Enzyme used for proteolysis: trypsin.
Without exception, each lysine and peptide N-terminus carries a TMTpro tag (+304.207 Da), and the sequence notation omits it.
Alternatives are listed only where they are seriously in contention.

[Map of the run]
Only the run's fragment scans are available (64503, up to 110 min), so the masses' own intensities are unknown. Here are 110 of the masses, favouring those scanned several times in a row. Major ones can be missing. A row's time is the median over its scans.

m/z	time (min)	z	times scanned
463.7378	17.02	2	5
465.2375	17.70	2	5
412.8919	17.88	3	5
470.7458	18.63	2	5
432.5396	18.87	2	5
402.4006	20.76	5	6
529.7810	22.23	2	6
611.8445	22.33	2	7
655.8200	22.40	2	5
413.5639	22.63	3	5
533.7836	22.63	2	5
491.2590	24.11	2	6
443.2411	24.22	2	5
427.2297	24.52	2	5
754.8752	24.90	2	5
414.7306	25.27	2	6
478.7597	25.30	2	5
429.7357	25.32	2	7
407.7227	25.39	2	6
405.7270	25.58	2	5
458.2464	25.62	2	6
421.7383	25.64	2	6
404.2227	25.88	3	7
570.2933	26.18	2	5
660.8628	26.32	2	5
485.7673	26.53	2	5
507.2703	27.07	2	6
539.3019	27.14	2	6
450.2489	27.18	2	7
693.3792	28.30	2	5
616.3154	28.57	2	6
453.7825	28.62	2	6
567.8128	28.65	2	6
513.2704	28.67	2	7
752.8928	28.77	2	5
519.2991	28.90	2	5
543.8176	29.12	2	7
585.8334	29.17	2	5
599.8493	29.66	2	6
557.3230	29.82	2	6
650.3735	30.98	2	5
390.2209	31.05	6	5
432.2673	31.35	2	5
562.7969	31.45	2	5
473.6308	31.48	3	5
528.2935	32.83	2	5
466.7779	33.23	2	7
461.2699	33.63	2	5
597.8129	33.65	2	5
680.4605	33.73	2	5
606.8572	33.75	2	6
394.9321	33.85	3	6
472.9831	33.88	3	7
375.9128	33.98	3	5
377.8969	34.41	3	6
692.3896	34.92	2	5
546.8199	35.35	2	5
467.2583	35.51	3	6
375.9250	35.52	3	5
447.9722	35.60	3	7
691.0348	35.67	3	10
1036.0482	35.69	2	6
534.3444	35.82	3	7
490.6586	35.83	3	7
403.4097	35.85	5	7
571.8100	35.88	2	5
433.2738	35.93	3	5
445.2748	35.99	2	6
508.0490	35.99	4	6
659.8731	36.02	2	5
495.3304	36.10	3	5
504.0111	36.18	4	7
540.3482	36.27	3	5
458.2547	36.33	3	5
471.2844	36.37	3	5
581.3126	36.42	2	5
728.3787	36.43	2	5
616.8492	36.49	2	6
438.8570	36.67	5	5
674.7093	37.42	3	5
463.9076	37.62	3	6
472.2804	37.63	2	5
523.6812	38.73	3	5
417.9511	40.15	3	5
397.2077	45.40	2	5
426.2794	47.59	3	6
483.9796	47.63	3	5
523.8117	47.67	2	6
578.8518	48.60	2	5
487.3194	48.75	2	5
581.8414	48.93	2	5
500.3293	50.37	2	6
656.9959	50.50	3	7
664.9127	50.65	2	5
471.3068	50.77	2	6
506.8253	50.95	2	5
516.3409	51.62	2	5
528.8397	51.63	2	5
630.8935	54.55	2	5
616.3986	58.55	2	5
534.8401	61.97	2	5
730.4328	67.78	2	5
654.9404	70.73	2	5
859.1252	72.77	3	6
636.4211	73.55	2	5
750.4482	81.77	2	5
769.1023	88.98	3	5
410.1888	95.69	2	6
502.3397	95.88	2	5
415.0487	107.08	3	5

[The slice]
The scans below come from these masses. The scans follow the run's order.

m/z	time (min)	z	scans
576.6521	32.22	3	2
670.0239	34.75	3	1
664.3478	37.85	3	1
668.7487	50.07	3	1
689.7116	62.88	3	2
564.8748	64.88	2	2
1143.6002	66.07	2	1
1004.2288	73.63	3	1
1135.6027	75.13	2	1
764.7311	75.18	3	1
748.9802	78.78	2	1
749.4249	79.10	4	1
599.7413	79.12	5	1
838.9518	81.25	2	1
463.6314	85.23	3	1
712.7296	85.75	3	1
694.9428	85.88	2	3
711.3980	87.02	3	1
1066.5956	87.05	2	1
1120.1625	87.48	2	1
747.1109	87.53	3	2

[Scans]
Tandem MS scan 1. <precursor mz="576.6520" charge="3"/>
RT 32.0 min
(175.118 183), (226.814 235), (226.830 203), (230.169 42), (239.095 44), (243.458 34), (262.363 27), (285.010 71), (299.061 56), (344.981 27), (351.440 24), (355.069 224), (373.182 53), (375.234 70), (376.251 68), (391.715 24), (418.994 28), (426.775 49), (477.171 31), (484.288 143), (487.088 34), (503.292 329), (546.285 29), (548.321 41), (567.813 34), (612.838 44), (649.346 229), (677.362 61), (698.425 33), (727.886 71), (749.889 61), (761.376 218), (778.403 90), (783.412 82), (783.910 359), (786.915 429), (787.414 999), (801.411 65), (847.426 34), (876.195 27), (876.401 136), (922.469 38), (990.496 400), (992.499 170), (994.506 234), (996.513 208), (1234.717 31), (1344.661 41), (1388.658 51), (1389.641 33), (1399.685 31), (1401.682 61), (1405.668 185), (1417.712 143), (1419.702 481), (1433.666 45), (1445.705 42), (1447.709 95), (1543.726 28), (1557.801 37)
Explained peaks:
175.118,y1
375.234,y3
761.376,y6
876.401,y7
426.775,b2²⁺
484.288,b3²⁺
548.321,b4²⁺
612.838,b5²⁺
677.362,b6²⁺
727.886,b7²⁺
Top hit: KDDQEETVR (probable)

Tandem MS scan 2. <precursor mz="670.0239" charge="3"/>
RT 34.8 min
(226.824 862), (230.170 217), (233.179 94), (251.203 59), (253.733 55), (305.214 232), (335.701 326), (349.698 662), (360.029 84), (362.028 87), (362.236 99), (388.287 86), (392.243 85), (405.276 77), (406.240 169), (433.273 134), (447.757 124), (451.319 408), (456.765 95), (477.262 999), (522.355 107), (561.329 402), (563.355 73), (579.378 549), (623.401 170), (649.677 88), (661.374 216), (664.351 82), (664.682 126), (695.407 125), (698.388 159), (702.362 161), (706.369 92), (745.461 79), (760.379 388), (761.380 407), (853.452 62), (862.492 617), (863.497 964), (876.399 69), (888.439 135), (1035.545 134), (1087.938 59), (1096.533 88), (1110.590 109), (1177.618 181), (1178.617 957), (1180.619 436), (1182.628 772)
Explained peaks:
451.319,y1
522.355,y2
623.401,y3
853.452,y5
1096.533,y7
433.273,b1
561.329,b2
698.388,b3
349.698,b3²⁺
406.240,b4²⁺
456.765,b5²⁺
447.757,b5-H2O²⁺
405.276,a1
664.351,precursor-NH3³⁺
305.214,cleaved tag
664.682,precursor-NH3³⁺ M+1
Top hit: QQHLTENDDTAK (confident)

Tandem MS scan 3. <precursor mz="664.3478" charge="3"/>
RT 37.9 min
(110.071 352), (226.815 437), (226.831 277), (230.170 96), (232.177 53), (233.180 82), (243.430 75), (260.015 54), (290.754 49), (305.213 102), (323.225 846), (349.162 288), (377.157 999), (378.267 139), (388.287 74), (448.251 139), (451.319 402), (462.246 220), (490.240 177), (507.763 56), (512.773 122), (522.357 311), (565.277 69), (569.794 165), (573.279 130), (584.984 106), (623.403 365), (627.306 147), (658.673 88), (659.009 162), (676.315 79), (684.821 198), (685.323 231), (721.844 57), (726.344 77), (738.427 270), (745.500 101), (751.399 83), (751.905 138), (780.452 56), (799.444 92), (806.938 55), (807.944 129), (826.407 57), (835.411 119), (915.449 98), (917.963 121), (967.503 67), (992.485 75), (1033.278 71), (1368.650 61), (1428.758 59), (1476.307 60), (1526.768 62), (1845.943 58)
Explained peaks:
451.319,y1
522.357,y2
623.403,y3
738.427,y4
967.503,y6
448.251,b5²⁺
512.773,b6²⁺
569.794,b7²⁺
627.306,b8²⁺
684.821,b9²⁺
676.315,b9-NH3²⁺
726.344,b10-H2O²⁺
658.673,precursor-NH3³⁺
110.071,imm(H)
305.213,cleaved tag
659.009,precursor-NH3³⁺ M+1
685.323,b9²⁺ M+1
Top hit: Q(-nh3)QHLTENDDTAK (unlikely); QQ(-nh3)HLTENDDTAK (unlikely)
Too few site-determining ions to place the modification firmly.

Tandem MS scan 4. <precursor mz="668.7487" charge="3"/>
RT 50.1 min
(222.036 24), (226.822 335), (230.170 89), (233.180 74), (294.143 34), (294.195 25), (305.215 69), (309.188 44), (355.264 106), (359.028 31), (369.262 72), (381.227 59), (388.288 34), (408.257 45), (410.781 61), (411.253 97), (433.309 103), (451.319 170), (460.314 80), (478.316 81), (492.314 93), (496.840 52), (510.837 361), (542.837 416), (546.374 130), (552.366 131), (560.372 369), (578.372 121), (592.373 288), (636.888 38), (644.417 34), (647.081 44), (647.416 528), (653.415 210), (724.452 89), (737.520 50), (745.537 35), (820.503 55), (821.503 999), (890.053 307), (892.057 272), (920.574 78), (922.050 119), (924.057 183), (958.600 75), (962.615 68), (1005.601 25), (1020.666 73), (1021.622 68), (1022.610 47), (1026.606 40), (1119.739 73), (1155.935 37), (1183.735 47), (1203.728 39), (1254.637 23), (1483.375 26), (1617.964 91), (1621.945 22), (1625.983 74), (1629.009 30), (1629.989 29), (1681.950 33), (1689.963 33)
Explained peaks:
451.319,y1
552.366,y2
653.415,y3
724.452,y4
821.503,y5
411.253,y5²⁺
920.574,y6
1021.622,y7
737.520,b1
369.262,b1²⁺
492.314,b3²⁺
542.837,b4²⁺
1183.735,b5
592.373,b5²⁺
433.309,y1-H2O
1203.728,y9-CH4SO
1020.666,b4-CH4SO
1119.739,b5-CH4SO
647.416,precursor-CH4SO³⁺
305.215,cleaved tag
Top hit: KM(ox)VTVPATTK (confident)

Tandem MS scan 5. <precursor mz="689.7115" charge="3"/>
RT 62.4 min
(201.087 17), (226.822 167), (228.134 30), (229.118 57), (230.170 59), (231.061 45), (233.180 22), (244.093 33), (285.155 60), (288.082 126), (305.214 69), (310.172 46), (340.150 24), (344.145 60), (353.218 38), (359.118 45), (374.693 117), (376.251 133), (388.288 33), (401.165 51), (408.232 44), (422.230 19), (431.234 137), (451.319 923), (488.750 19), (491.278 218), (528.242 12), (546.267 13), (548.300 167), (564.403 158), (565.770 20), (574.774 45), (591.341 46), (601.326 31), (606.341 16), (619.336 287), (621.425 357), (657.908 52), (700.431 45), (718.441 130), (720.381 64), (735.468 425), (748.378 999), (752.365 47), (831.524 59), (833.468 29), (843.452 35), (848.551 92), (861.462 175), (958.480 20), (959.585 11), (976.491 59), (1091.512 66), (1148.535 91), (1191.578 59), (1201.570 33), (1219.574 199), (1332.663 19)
Explained peaks:
451.319,y1
564.403,y2
621.425,y3
735.468,y4
848.551,y5
376.251,b1
491.278,b2
548.300,b3
619.336,b4
748.378,b5
861.462,b6
976.491,b7
1091.512,b8
1148.535,b9
1219.574,b10
1332.663,b11
718.441,y4-NH3
831.524,y5-NH3
959.585,y7-NH3
601.326,b4-H2O
843.452,b6-H2O
958.480,b7-H2O
1201.570,b10-H2O
591.341,a4
720.381,a5
833.468,a6
1191.578,a10
201.087,internal AE
228.134,internal IN
229.118,internal ID
231.061,internal DD
244.093,internal N(deam)GA
285.155,internal ING
288.082,internal DDG
344.145,internal IDD
359.118,internal DDGA
401.165,internal IDDG
305.214,cleaved tag
Top hit: AN(deam)GAEIDDGAINGIK (confident)

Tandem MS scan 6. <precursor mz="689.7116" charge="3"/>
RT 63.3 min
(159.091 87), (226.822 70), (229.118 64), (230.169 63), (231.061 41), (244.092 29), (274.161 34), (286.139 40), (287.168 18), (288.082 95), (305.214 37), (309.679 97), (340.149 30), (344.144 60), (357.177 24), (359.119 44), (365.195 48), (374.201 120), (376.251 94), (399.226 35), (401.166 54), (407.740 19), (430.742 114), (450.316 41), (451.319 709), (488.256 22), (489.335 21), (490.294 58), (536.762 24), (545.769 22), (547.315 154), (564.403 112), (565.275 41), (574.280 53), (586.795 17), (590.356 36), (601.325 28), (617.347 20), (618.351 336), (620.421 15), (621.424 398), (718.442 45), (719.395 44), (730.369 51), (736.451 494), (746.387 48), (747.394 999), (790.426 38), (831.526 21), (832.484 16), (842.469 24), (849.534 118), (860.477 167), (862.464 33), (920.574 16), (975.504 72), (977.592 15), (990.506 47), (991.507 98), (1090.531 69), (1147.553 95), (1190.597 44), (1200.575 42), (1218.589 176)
Same precursor as scan 5. A modification may sit on another residue here, which would move the fragments between the two sites. Recurring here: that scan's b1, y1, y2 and y3.
Explained peaks:
451.319,y1
564.403,y2
621.424,y3
736.451,y4
849.534,y5
920.574,y6
977.592,y7
376.251,b1
490.294,b2
547.315,b3
618.351,b4
747.394,b5
860.477,b6
975.504,b7
1090.531,b8
1147.553,b9
1218.589,b10
718.442,y4-H2O
601.325,b4-NH3
730.369,b5-NH3
842.469,b6-H2O
1200.575,b10-H2O
590.356,a4
719.395,a5
832.484,a6
1190.597,a10
229.118,internal ID
231.061,internal DD
244.092,internal DGA
286.139,internal IN(deam)G
288.082,internal DDG
344.144,internal IDD
357.177,internal DGAI
359.119,internal DDGA
399.226,internal IN(deam)GI
401.166,internal IDDG
305.214,cleaved tag
Top hit: ANGAEIDDGAIN(deam)GIK (confident)

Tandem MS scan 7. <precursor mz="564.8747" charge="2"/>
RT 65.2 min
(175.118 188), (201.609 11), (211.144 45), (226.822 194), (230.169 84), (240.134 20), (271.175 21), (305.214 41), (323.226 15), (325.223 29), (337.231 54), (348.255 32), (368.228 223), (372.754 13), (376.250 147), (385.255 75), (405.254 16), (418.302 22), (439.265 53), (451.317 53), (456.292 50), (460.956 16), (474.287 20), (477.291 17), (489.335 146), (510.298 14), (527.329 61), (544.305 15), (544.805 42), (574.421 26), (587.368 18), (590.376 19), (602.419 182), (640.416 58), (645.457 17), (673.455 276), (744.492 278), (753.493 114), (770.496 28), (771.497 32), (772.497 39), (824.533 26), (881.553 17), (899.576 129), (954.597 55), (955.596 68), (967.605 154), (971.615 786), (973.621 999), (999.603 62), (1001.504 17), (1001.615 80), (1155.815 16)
Explained peaks:
175.118,y1
385.255,y3
456.292,y4
527.329,y5
640.416,y6
753.493,y7
376.250,b1
489.335,b2
602.419,b3
673.455,b4
744.492,b5
271.175,y2-NH3
368.228,y3-NH3
439.265,y4-NH3
510.298,y5-NH3
348.255,a1
574.421,a3
645.457,a4
240.134,internal AAP
305.214,cleaved tag
Top hit: ALIAAPLR (likely); ALLAAPLR (unlikely)
These differ only by I and L, which have the same mass.

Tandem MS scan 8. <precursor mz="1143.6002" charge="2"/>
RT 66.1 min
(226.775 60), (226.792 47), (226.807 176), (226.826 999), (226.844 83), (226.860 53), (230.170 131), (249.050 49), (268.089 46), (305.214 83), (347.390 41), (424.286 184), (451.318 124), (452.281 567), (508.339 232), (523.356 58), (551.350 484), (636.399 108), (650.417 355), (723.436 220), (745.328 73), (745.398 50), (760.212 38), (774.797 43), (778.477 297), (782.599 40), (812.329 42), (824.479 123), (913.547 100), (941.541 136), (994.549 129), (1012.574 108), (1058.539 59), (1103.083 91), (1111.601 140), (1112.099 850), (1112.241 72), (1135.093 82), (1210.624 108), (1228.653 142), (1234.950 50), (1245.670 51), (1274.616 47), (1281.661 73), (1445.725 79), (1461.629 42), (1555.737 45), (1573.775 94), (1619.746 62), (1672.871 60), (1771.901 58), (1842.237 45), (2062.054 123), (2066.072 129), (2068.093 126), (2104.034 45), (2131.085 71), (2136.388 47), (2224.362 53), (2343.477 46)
Explained peaks:
451.318,y1
508.339,y2
636.399,y3
723.436,y4
824.479,y5
1058.539,y7
1274.616,y9
452.281,b1
551.350,b2
650.417,b3
778.477,b4
941.541,b5
1012.574,b6
1228.653,b8
994.549,y7-CH4SO
1210.624,y9-CH4SO
1281.661,y10-CH4SO
1619.746,y12-NH3
424.286,a1
523.356,a2
913.547,a5
1111.601,precursor-CH4SO²⁺
1135.093,precursor-NH3²⁺
305.214,cleaved tag
Top hit: FVVQYATDSM(ox)TSQGK (confident)

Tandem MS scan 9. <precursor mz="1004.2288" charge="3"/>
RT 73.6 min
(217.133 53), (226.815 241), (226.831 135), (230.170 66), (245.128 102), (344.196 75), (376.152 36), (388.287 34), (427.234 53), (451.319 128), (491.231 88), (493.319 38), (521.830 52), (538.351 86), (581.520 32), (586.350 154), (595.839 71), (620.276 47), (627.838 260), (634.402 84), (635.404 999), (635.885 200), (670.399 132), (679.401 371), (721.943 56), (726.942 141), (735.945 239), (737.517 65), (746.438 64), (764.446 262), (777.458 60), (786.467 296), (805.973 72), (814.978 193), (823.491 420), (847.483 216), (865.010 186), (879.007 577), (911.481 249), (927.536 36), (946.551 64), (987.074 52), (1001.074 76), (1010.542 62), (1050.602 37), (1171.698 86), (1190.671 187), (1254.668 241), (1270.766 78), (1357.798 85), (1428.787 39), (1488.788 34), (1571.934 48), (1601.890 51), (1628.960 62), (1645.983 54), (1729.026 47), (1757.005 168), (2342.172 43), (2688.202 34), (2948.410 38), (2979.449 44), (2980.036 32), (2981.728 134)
Explained peaks:
451.319,y1
538.351,y2
635.404,y3
764.446,y4
911.481,y5
1010.542,y6
1254.668,y8
627.838,y8²⁺
737.517,b1
493.319,b3²⁺
521.830,b4²⁺
1171.698,b5
586.350,b5²⁺
1270.766,b6
635.885,b6²⁺
1357.798,b7
679.401,b7²⁺
735.945,b8²⁺
1571.934,b9
786.467,b9²⁺
1628.960,b10
814.978,b10²⁺
1757.005,b11
879.007,b11²⁺
927.536,b12²⁺
1001.074,b13²⁺
1050.602,b14²⁺
746.438,y4-H2O
847.483,y5-CH4SO
946.551,y6-CH4SO
1190.671,y8-CH4SO
595.839,y8-CH4SO²⁺
670.399,b7-H2O²⁺
726.942,b8-H2O²⁺
777.458,b9-H2O²⁺
805.973,b10-H2O²⁺
217.133,internal PF-CO
245.128,internal PF
344.196,internal PFV
376.152,internal VM(ox)E
491.231,internal PFVM(ox)
620.276,internal PFVM(ox)E
Top hit: KFTGEVSLTGQPFVM(ox)EPSK (confident)

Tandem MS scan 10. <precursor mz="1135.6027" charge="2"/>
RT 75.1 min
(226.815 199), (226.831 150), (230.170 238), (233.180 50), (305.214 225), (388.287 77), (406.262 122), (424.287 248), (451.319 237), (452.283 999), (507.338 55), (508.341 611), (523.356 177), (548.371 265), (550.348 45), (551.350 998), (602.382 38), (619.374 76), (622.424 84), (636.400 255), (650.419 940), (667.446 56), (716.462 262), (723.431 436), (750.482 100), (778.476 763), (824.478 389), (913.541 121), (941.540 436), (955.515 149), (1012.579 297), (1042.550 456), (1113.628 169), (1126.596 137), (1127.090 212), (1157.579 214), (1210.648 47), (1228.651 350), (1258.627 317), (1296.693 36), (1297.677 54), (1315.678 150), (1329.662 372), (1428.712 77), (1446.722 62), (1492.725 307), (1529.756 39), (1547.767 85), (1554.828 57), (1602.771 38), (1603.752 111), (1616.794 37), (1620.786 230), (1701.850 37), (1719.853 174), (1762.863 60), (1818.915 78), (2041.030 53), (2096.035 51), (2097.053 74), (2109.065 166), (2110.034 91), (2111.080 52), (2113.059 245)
Relative to scan 8, the neutral mass is about 16.00 Da lighter. Recurring here: scan 8's b5, b6, b8, y1, y2, y3, y4 and y5. Shifted by that mass: that scan's y7 to 1042.550, y9 to 1258.627.
Explained peaks:
451.319,y1
508.341,y2
636.400,y3
723.431,y4
824.478,y5
955.515,y6
1042.550,y7
1157.579,y8
1258.627,y9
1329.662,y10
1492.725,y11
1620.786,y12
1719.853,y13
1818.915,y14
452.283,b1
551.350,b2
650.419,b3
778.476,b4
941.540,b5
1012.579,b6
1113.628,b7
1228.651,b8
1315.678,b9
1446.722,b10
1547.767,b11
1762.863,b13
619.374,y3-NH3
1602.771,y12-H2O
1603.752,y12-NH3
1701.850,y13-H2O
1210.648,b8-H2O
1297.677,b9-H2O
1428.712,b10-H2O
1529.756,b11-H2O
1616.794,b12-H2O
424.287,a1
523.356,a2
622.424,a3
750.482,a4
913.541,a5
1126.596,precursor-H2O²⁺
1127.090,precursor-NH3²⁺
305.214,cleaved tag
Top hit: FVVQYATDSMTSQGK (confident)

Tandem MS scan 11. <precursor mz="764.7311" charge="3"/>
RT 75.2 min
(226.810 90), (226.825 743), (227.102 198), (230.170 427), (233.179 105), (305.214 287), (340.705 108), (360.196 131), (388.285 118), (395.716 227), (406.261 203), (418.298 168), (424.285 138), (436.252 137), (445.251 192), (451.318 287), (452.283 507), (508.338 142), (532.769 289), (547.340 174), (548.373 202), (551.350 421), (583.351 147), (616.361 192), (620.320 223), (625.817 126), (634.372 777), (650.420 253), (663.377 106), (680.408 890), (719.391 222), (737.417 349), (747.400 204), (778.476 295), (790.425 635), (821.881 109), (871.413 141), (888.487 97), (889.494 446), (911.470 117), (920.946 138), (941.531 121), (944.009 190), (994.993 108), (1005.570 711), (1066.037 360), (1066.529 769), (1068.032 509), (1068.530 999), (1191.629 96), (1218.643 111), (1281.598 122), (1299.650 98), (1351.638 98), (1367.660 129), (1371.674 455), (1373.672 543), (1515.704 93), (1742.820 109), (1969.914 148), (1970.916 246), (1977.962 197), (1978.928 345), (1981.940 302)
Relative to scan 10, the neutral mass is about 21.98 Da heavier. Recurring here: scan 10's b1, b2, b3, b4, b5, y1 and y2. Moved by the same mass: that scan's y10 to 1351.638.
Explained peaks:
451.318,y1
508.338,y2
1351.638,y10
821.881,y12²⁺
871.413,y13²⁺
920.946,y14²⁺
452.283,b1
551.350,b2
650.420,b3
778.476,b4
941.531,b5
424.285,a1
305.214,cleaved tag
Top hit: FVVQYATDSMTSQGK and a sodium ion in place of a proton (+21.982 Da), position not fixed by the fragments (probable)

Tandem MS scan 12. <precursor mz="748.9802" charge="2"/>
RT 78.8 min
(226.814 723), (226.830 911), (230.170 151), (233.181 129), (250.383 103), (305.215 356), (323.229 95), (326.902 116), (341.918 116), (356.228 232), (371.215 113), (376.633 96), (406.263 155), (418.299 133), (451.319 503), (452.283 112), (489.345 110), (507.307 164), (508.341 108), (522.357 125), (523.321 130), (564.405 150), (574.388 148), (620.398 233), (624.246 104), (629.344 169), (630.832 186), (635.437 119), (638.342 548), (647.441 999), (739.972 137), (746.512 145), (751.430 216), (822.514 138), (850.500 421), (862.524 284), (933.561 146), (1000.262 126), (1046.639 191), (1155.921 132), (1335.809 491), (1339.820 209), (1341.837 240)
Explained peaks:
451.319,y1
564.405,y2
635.437,y3
406.263,b1
507.307,b2
620.398,b3
862.524,b5
933.561,b6
1046.639,b7
739.972,precursor-H2O²⁺
305.215,cleaved tag
Top hit: TTLIEALK (confident)
Probably co-isolated: FADIVPVK (2+), giving b2 523.321, y3 647.441, y4 746.512, b4 751.430, b5 850.500

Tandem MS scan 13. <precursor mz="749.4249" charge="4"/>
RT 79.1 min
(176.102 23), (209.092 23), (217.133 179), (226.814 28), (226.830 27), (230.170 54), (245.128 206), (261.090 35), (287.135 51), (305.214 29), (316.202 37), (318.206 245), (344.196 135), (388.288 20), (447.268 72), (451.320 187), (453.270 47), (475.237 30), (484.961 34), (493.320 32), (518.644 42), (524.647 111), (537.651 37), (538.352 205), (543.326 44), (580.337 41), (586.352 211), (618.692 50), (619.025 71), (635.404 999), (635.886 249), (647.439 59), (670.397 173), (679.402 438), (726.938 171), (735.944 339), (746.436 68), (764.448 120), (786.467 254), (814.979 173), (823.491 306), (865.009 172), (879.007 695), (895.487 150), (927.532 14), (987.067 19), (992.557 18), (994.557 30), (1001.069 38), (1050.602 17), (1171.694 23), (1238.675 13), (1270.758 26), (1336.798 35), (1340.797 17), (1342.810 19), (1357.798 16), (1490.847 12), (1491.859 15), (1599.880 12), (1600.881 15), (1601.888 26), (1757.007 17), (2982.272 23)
Against scan 9, the neutral mass is about 15.99 Da lighter. Recurring here: that scan's b11²⁺, b12²⁺, b13²⁺, b14²⁺, y1, y2, y3 and y4. Moved by the same mass: that scan's y5 to 895.487, y6 to 994.557, y8 to 1238.675.
Explained peaks:
451.320,y1
538.352,y2
635.404,y3
318.206,y3²⁺
764.448,y4
895.487,y5
994.557,y6
1238.675,y8
493.320,b3²⁺
1171.694,b5
586.352,b5²⁺
1270.758,b6
635.886,b6²⁺
1357.798,b7
679.402,b7²⁺
735.944,b8²⁺
786.467,b9²⁺
814.979,b10²⁺
1757.007,b11
879.007,b11²⁺
927.532,b12²⁺
1001.069,b13²⁺
1050.602,b14²⁺
746.436,y4-H2O
670.397,b7-H2O²⁺
726.938,b8-H2O²⁺
992.557,b13-NH3²⁺
217.133,internal PF-CO
245.128,internal PF
261.090,internal ME
287.135,internal TGQ
344.196,internal PFV
475.237,internal PFVM
305.214,cleaved tag
Top hit: KFTGEVSLTGQPFVMEPSK (confident)

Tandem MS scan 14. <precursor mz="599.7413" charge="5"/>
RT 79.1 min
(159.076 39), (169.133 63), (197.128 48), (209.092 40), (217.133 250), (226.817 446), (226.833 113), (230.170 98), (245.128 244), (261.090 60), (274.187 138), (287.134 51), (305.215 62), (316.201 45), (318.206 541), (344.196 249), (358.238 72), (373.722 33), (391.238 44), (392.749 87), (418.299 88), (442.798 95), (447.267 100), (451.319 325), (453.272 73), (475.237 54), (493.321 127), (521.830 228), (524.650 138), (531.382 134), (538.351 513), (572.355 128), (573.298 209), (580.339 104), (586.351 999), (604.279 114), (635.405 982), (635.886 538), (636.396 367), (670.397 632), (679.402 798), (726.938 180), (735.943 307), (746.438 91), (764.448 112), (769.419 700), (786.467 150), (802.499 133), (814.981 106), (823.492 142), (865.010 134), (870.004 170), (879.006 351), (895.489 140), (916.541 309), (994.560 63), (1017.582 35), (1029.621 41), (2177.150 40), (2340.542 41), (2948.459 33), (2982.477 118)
Same neutral mass as scan 13, in a different charge state and at about the same time. Recurring here: that scan's b11²⁺, y1, y2, y3, y3²⁺, y4, y5 and y6.
Explained peaks:
451.319,y1
538.351,y2
635.405,y3
318.206,y3²⁺
764.448,y4
895.489,y5
994.560,y6
442.798,b2²⁺
493.321,b3²⁺
521.830,b4²⁺
586.351,b5²⁺
635.886,b6²⁺
679.402,b7²⁺
735.943,b8²⁺
786.467,b9²⁺
814.981,b10²⁺
879.006,b11²⁺
746.438,y4-H2O
373.722,y4-H2O²⁺
670.397,b7-H2O²⁺
726.938,b8-H2O²⁺
870.004,b11-H2O²⁺
159.076,internal TG
217.133,internal PF-CO
245.128,internal PF
261.090,internal ME
287.134,internal TGQ
344.196,internal PFV
475.237,internal PFVM
604.279,internal PFVME
305.215,cleaved tag
Top hit: KFTGEVSLTGQPFVMEPSK (confident)

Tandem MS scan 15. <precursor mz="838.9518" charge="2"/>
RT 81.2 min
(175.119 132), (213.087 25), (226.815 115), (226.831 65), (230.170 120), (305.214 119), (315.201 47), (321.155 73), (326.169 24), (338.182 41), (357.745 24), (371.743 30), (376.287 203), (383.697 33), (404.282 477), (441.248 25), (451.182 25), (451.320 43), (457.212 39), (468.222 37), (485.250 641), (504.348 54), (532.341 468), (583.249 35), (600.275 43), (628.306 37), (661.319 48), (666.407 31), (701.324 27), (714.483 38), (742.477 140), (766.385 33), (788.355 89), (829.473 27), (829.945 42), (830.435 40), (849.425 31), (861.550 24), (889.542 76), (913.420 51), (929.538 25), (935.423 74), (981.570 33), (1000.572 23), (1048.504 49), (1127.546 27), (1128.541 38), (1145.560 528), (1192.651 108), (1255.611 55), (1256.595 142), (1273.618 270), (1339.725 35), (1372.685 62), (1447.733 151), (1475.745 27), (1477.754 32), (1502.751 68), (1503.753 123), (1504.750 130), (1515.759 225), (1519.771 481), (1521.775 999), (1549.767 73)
Explained peaks:
175.119,y1
338.182,y2
485.250,y3
600.275,y4
701.324,y5
788.355,y6
935.423,y7
1048.504,y8
1145.560,y9
1273.618,y10
404.282,b1
532.341,b2
742.477,b4
889.542,b5
1192.651,b8
1339.725,b9
321.155,y2-NH3
583.249,y4-NH3
1127.546,y9-H2O
1128.541,y9-NH3
1255.611,y10-H2O
1256.595,y10-NH3
628.306,y10-H2O²⁺
376.287,a1
504.348,a2
714.483,a4
861.550,a5
829.945,precursor-H2O²⁺
830.435,precursor-NH3²⁺
451.182,internal FSTD
661.319,internal PLFSTD
305.214,cleaved tag
Top hit: VQPLFSTDFYR (confident)

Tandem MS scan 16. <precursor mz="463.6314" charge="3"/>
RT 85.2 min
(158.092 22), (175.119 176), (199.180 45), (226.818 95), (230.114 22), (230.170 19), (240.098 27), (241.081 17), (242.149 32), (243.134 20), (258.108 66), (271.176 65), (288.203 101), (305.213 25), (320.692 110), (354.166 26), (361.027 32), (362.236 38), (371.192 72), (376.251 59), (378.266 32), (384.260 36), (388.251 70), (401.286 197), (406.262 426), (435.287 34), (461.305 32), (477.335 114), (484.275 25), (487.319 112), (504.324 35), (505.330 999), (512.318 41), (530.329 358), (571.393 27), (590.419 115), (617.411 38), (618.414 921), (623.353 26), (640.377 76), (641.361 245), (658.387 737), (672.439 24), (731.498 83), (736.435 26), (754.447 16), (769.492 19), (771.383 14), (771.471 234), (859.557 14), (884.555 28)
Explained peaks:
175.119,y1
288.203,y2
401.286,y3
530.329,y4
658.387,y5
771.471,y6
884.555,y7
406.262,b1
505.330,b2
618.414,b3
731.498,b4
859.557,b5
158.092,y1-NH3
271.176,y2-NH3
384.260,y3-NH3
512.318,y4-H2O
640.377,y5-H2O
641.361,y5-NH3
320.692,y5-H2O²⁺
754.447,y6-NH3
487.319,b2-H2O
378.266,a1
477.335,a2
590.419,a3
230.114,internal QE-CO
240.098,internal QE-H2O
242.149,internal IQ
243.134,internal EL
258.108,internal QE
371.192,internal IQE
484.275,internal LIQE
305.213,cleaved tag
Top hit: TVLIQELIR (confident)

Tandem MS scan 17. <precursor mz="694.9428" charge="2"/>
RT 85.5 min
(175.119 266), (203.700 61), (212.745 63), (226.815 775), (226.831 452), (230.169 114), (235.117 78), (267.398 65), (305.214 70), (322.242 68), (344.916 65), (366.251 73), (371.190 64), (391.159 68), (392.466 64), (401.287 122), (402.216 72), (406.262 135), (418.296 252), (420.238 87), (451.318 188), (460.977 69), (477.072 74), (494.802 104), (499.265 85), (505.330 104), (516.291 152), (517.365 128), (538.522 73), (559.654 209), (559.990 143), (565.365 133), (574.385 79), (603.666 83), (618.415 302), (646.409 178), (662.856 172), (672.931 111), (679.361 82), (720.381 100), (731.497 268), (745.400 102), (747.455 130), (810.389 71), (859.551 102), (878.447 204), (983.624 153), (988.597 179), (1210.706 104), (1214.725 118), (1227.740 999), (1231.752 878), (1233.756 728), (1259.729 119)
The same neutral mass as scan 16, at another charge and at about the same time. The peaks in common include that scan's b1, b2, b3, b4, b5, y1 and y3.
Explained peaks:
175.119,y1
401.287,y3
983.624,y8
406.262,b1
505.330,b2
618.415,b3
731.497,b4
859.551,b5
988.597,b6
305.214,cleaved tag
Top hit: TVLIQELIR (confident)

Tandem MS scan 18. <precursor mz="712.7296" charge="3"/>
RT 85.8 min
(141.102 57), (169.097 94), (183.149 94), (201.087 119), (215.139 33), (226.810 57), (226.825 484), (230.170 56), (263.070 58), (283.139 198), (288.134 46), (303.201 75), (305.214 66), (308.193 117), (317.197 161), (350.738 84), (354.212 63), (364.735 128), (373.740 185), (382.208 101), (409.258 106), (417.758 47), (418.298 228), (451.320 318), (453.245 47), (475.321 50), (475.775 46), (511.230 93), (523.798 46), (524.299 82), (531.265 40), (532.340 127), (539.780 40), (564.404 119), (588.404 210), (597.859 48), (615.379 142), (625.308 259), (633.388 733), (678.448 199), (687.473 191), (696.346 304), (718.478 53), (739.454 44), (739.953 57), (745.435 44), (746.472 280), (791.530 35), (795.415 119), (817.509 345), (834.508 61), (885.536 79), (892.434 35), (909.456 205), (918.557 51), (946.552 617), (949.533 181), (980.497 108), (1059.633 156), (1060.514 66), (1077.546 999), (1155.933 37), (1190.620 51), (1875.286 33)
Explained peaks:
625.308,y4
696.346,y5
795.415,y6
909.456,y7
980.497,y8
1077.546,y9
1190.620,y10
418.298,b1
532.340,b2
633.388,b3
746.472,b4
817.509,b5
946.552,b6
1059.633,b7
511.230,y3-NH3
892.434,y7-NH3
1060.514,y9-NH3
615.379,b3-H2O
718.478,a4
918.557,a6
141.102,internal PA-CO
169.097,internal PA
201.087,internal AE
215.139,internal TL
283.139,internal PAN
288.134,internal PW(kyn)
382.208,internal PANV
453.245,internal PANVA
305.214,cleaved tag
Top hit: INTLAELPANVAPW(kyn)YR (probable)

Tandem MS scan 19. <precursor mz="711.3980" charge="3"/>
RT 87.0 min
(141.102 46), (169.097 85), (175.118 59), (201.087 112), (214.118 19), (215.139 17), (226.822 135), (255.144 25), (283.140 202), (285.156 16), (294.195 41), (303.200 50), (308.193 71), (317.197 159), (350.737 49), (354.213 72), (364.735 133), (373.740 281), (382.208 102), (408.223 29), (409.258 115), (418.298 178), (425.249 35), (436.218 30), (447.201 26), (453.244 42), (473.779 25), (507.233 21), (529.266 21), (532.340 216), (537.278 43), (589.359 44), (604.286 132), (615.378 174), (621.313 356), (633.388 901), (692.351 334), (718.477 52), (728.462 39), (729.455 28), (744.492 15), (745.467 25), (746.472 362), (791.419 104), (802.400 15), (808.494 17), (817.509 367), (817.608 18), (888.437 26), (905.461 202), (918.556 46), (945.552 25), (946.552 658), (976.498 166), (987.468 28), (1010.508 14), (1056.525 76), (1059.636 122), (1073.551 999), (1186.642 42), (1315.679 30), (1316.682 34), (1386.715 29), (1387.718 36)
Relative to scan 18, this peptide measures about 3.99 Da lighter. Shared peaks include scan 18's b1, b2, b3, b4, b5, b6 and b7. Shifted by that mass: that scan's y4 to 621.313, y5 to 692.351, y6 to 791.419, y7 to 905.461, y8 to 976.498.
Explained peaks:
175.118,y1
621.313,y4
692.351,y5
791.419,y6
905.461,y7
976.498,y8
1073.551,y9
537.278,y9²⁺
1186.642,y10
1315.679,y11
1386.715,y12
418.298,b1
532.340,b2
633.388,b3
746.472,b4
817.509,b5
946.552,b6
1059.636,b7
507.233,y3-NH3
604.286,y4-NH3
888.437,y7-NH3
1056.525,y9-NH3
615.378,b3-H2O
728.462,b4-H2O
718.477,a4
918.556,a6
141.102,internal PA-CO
169.097,internal PA
201.087,internal AE
214.118,internal NV
215.139,internal TL
283.140,internal PAN
285.156,internal ANV
382.208,internal PANV
447.201,internal PWY
453.244,internal PANVA
1316.682,y11 M+1
1387.718,y12 M+1
Top hit: INTLAELPANVAPWYR (confident)

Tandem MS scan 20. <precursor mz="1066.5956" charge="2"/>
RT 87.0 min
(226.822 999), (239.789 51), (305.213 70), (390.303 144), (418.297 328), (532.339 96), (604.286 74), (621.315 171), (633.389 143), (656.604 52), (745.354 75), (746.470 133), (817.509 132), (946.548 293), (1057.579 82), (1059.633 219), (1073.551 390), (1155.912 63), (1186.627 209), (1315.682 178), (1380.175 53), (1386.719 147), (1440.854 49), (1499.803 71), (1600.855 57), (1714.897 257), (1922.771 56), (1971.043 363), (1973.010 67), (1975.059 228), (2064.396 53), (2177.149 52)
Same neutral mass as scan 19, at another charge and at about the same time. The peaks in common include scan 19's b5, b6, b7, y4, y9, y10, y11 and y12.
Explained peaks:
621.315,y4
1073.551,y9
1186.627,y10
1315.682,y11
1386.719,y12
1499.803,y13
1600.855,y14
1714.897,y15
418.297,b1
532.339,b2
633.389,b3
746.470,b4
817.509,b5
946.548,b6
1059.633,b7
1440.854,b11
604.286,y4-NH3
390.303,a1
1057.579,precursor-H2O²⁺
305.213,cleaved tag
Top hit: INTLAELPANVAPWYR (confident)

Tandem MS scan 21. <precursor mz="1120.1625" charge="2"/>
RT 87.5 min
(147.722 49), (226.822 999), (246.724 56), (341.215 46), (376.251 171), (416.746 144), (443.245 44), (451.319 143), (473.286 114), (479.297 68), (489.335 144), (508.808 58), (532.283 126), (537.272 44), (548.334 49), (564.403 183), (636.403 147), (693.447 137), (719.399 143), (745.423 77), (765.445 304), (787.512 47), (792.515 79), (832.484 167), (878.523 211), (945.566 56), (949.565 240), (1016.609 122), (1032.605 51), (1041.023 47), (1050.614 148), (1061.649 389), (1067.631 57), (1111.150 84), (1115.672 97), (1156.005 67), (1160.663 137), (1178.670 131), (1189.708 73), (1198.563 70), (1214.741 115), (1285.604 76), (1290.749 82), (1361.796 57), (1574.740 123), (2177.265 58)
Explained peaks:
451.319,y1
564.403,y2
693.447,y3
792.515,y4
1061.649,y7
1189.708,y8
1290.749,y9
1361.796,y10
376.251,b1
489.335,b2
636.403,b3
765.445,b4
878.523,b5
949.565,b6
1050.614,b7
1178.670,b8
1032.605,b7-H2O
1160.663,b8-H2O
1111.150,precursor-H2O²⁺
Top hit: ALFELATQPTAVELK (confident)

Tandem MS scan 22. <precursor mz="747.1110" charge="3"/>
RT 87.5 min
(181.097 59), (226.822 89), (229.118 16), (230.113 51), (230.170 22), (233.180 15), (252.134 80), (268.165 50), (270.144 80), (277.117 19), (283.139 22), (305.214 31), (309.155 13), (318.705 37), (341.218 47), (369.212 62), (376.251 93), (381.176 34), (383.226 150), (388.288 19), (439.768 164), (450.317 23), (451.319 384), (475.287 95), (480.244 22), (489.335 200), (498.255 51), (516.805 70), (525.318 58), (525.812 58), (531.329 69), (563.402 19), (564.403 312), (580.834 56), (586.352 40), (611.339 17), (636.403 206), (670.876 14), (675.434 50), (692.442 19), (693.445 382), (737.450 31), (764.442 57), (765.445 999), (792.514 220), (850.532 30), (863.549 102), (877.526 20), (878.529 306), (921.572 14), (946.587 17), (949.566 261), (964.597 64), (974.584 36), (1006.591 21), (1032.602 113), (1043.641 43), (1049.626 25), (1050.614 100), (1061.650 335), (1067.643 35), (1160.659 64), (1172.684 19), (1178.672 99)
The same neutral mass as scan 21, in a different charge state and at about the same time. Shared peaks include scan 21's b6, b7, b8, y1, y2, y3, y4 and y7.
Explained peaks:
451.319,y1
564.403,y2
693.445,y3
792.514,y4
863.549,y5
964.597,y6
1061.650,y7
531.329,y7²⁺
376.251,b1
489.335,b2
636.403,b3
765.445,b4
878.529,b5
949.566,b6
1050.614,b7
1178.672,b8
675.434,y3-H2O
946.587,y6-H2O
1043.641,y7-H2O
1172.684,y8-NH3
586.352,y8-H2O²⁺
1032.602,b7-H2O
1160.659,b8-H2O
737.450,a4
850.532,a5
921.572,a6
229.118,internal VE
230.113,internal TQ
252.134,internal PTA-H2O
270.144,internal PTA
277.117,internal FE
369.212,internal PTAV
498.255,internal PTAVE
611.339,internal PTAVEL
305.214,cleaved tag
Top hit: ALFELATQPTAVELK (confident)

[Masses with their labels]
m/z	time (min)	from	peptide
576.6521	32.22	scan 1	KDDQEETVR
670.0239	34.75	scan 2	QQHLTENDDTAK
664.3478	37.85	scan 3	Q(-nh3)QHLTENDDTAK (only a guess)
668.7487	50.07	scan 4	KM(ox)VTVPATTK
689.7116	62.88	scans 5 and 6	ANGAEIDDGAIN(deam)GIK
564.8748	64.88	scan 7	ALIAAPLR (I or L uncertain)
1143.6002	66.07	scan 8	FVVQYATDSM(ox)TSQGK
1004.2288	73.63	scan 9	KFTGEVSLTGQPFVM(ox)EPSK
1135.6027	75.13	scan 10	FVVQYATDSMTSQGK
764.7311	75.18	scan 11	FVVQYATDSMTSQGK, carrying a sodium ion in place of a proton (+21.982 Da) at an undetermined site
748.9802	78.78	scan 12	TTLIEALK
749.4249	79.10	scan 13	KFTGEVSLTGQPFVMEPSK
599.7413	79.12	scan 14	KFTGEVSLTGQPFVMEPSK
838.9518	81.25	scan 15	VQPLFSTDFYR
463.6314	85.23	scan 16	TVLIQELIR
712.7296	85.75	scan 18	INTLAELPANVAPW(kyn)YR
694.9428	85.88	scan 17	TVLIQELIR
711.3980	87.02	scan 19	INTLAELPANVAPWYR
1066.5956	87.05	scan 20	INTLAELPANVAPWYR
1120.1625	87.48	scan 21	ALFELATQPTAVELK
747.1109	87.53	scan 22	ALFELATQPTAVELK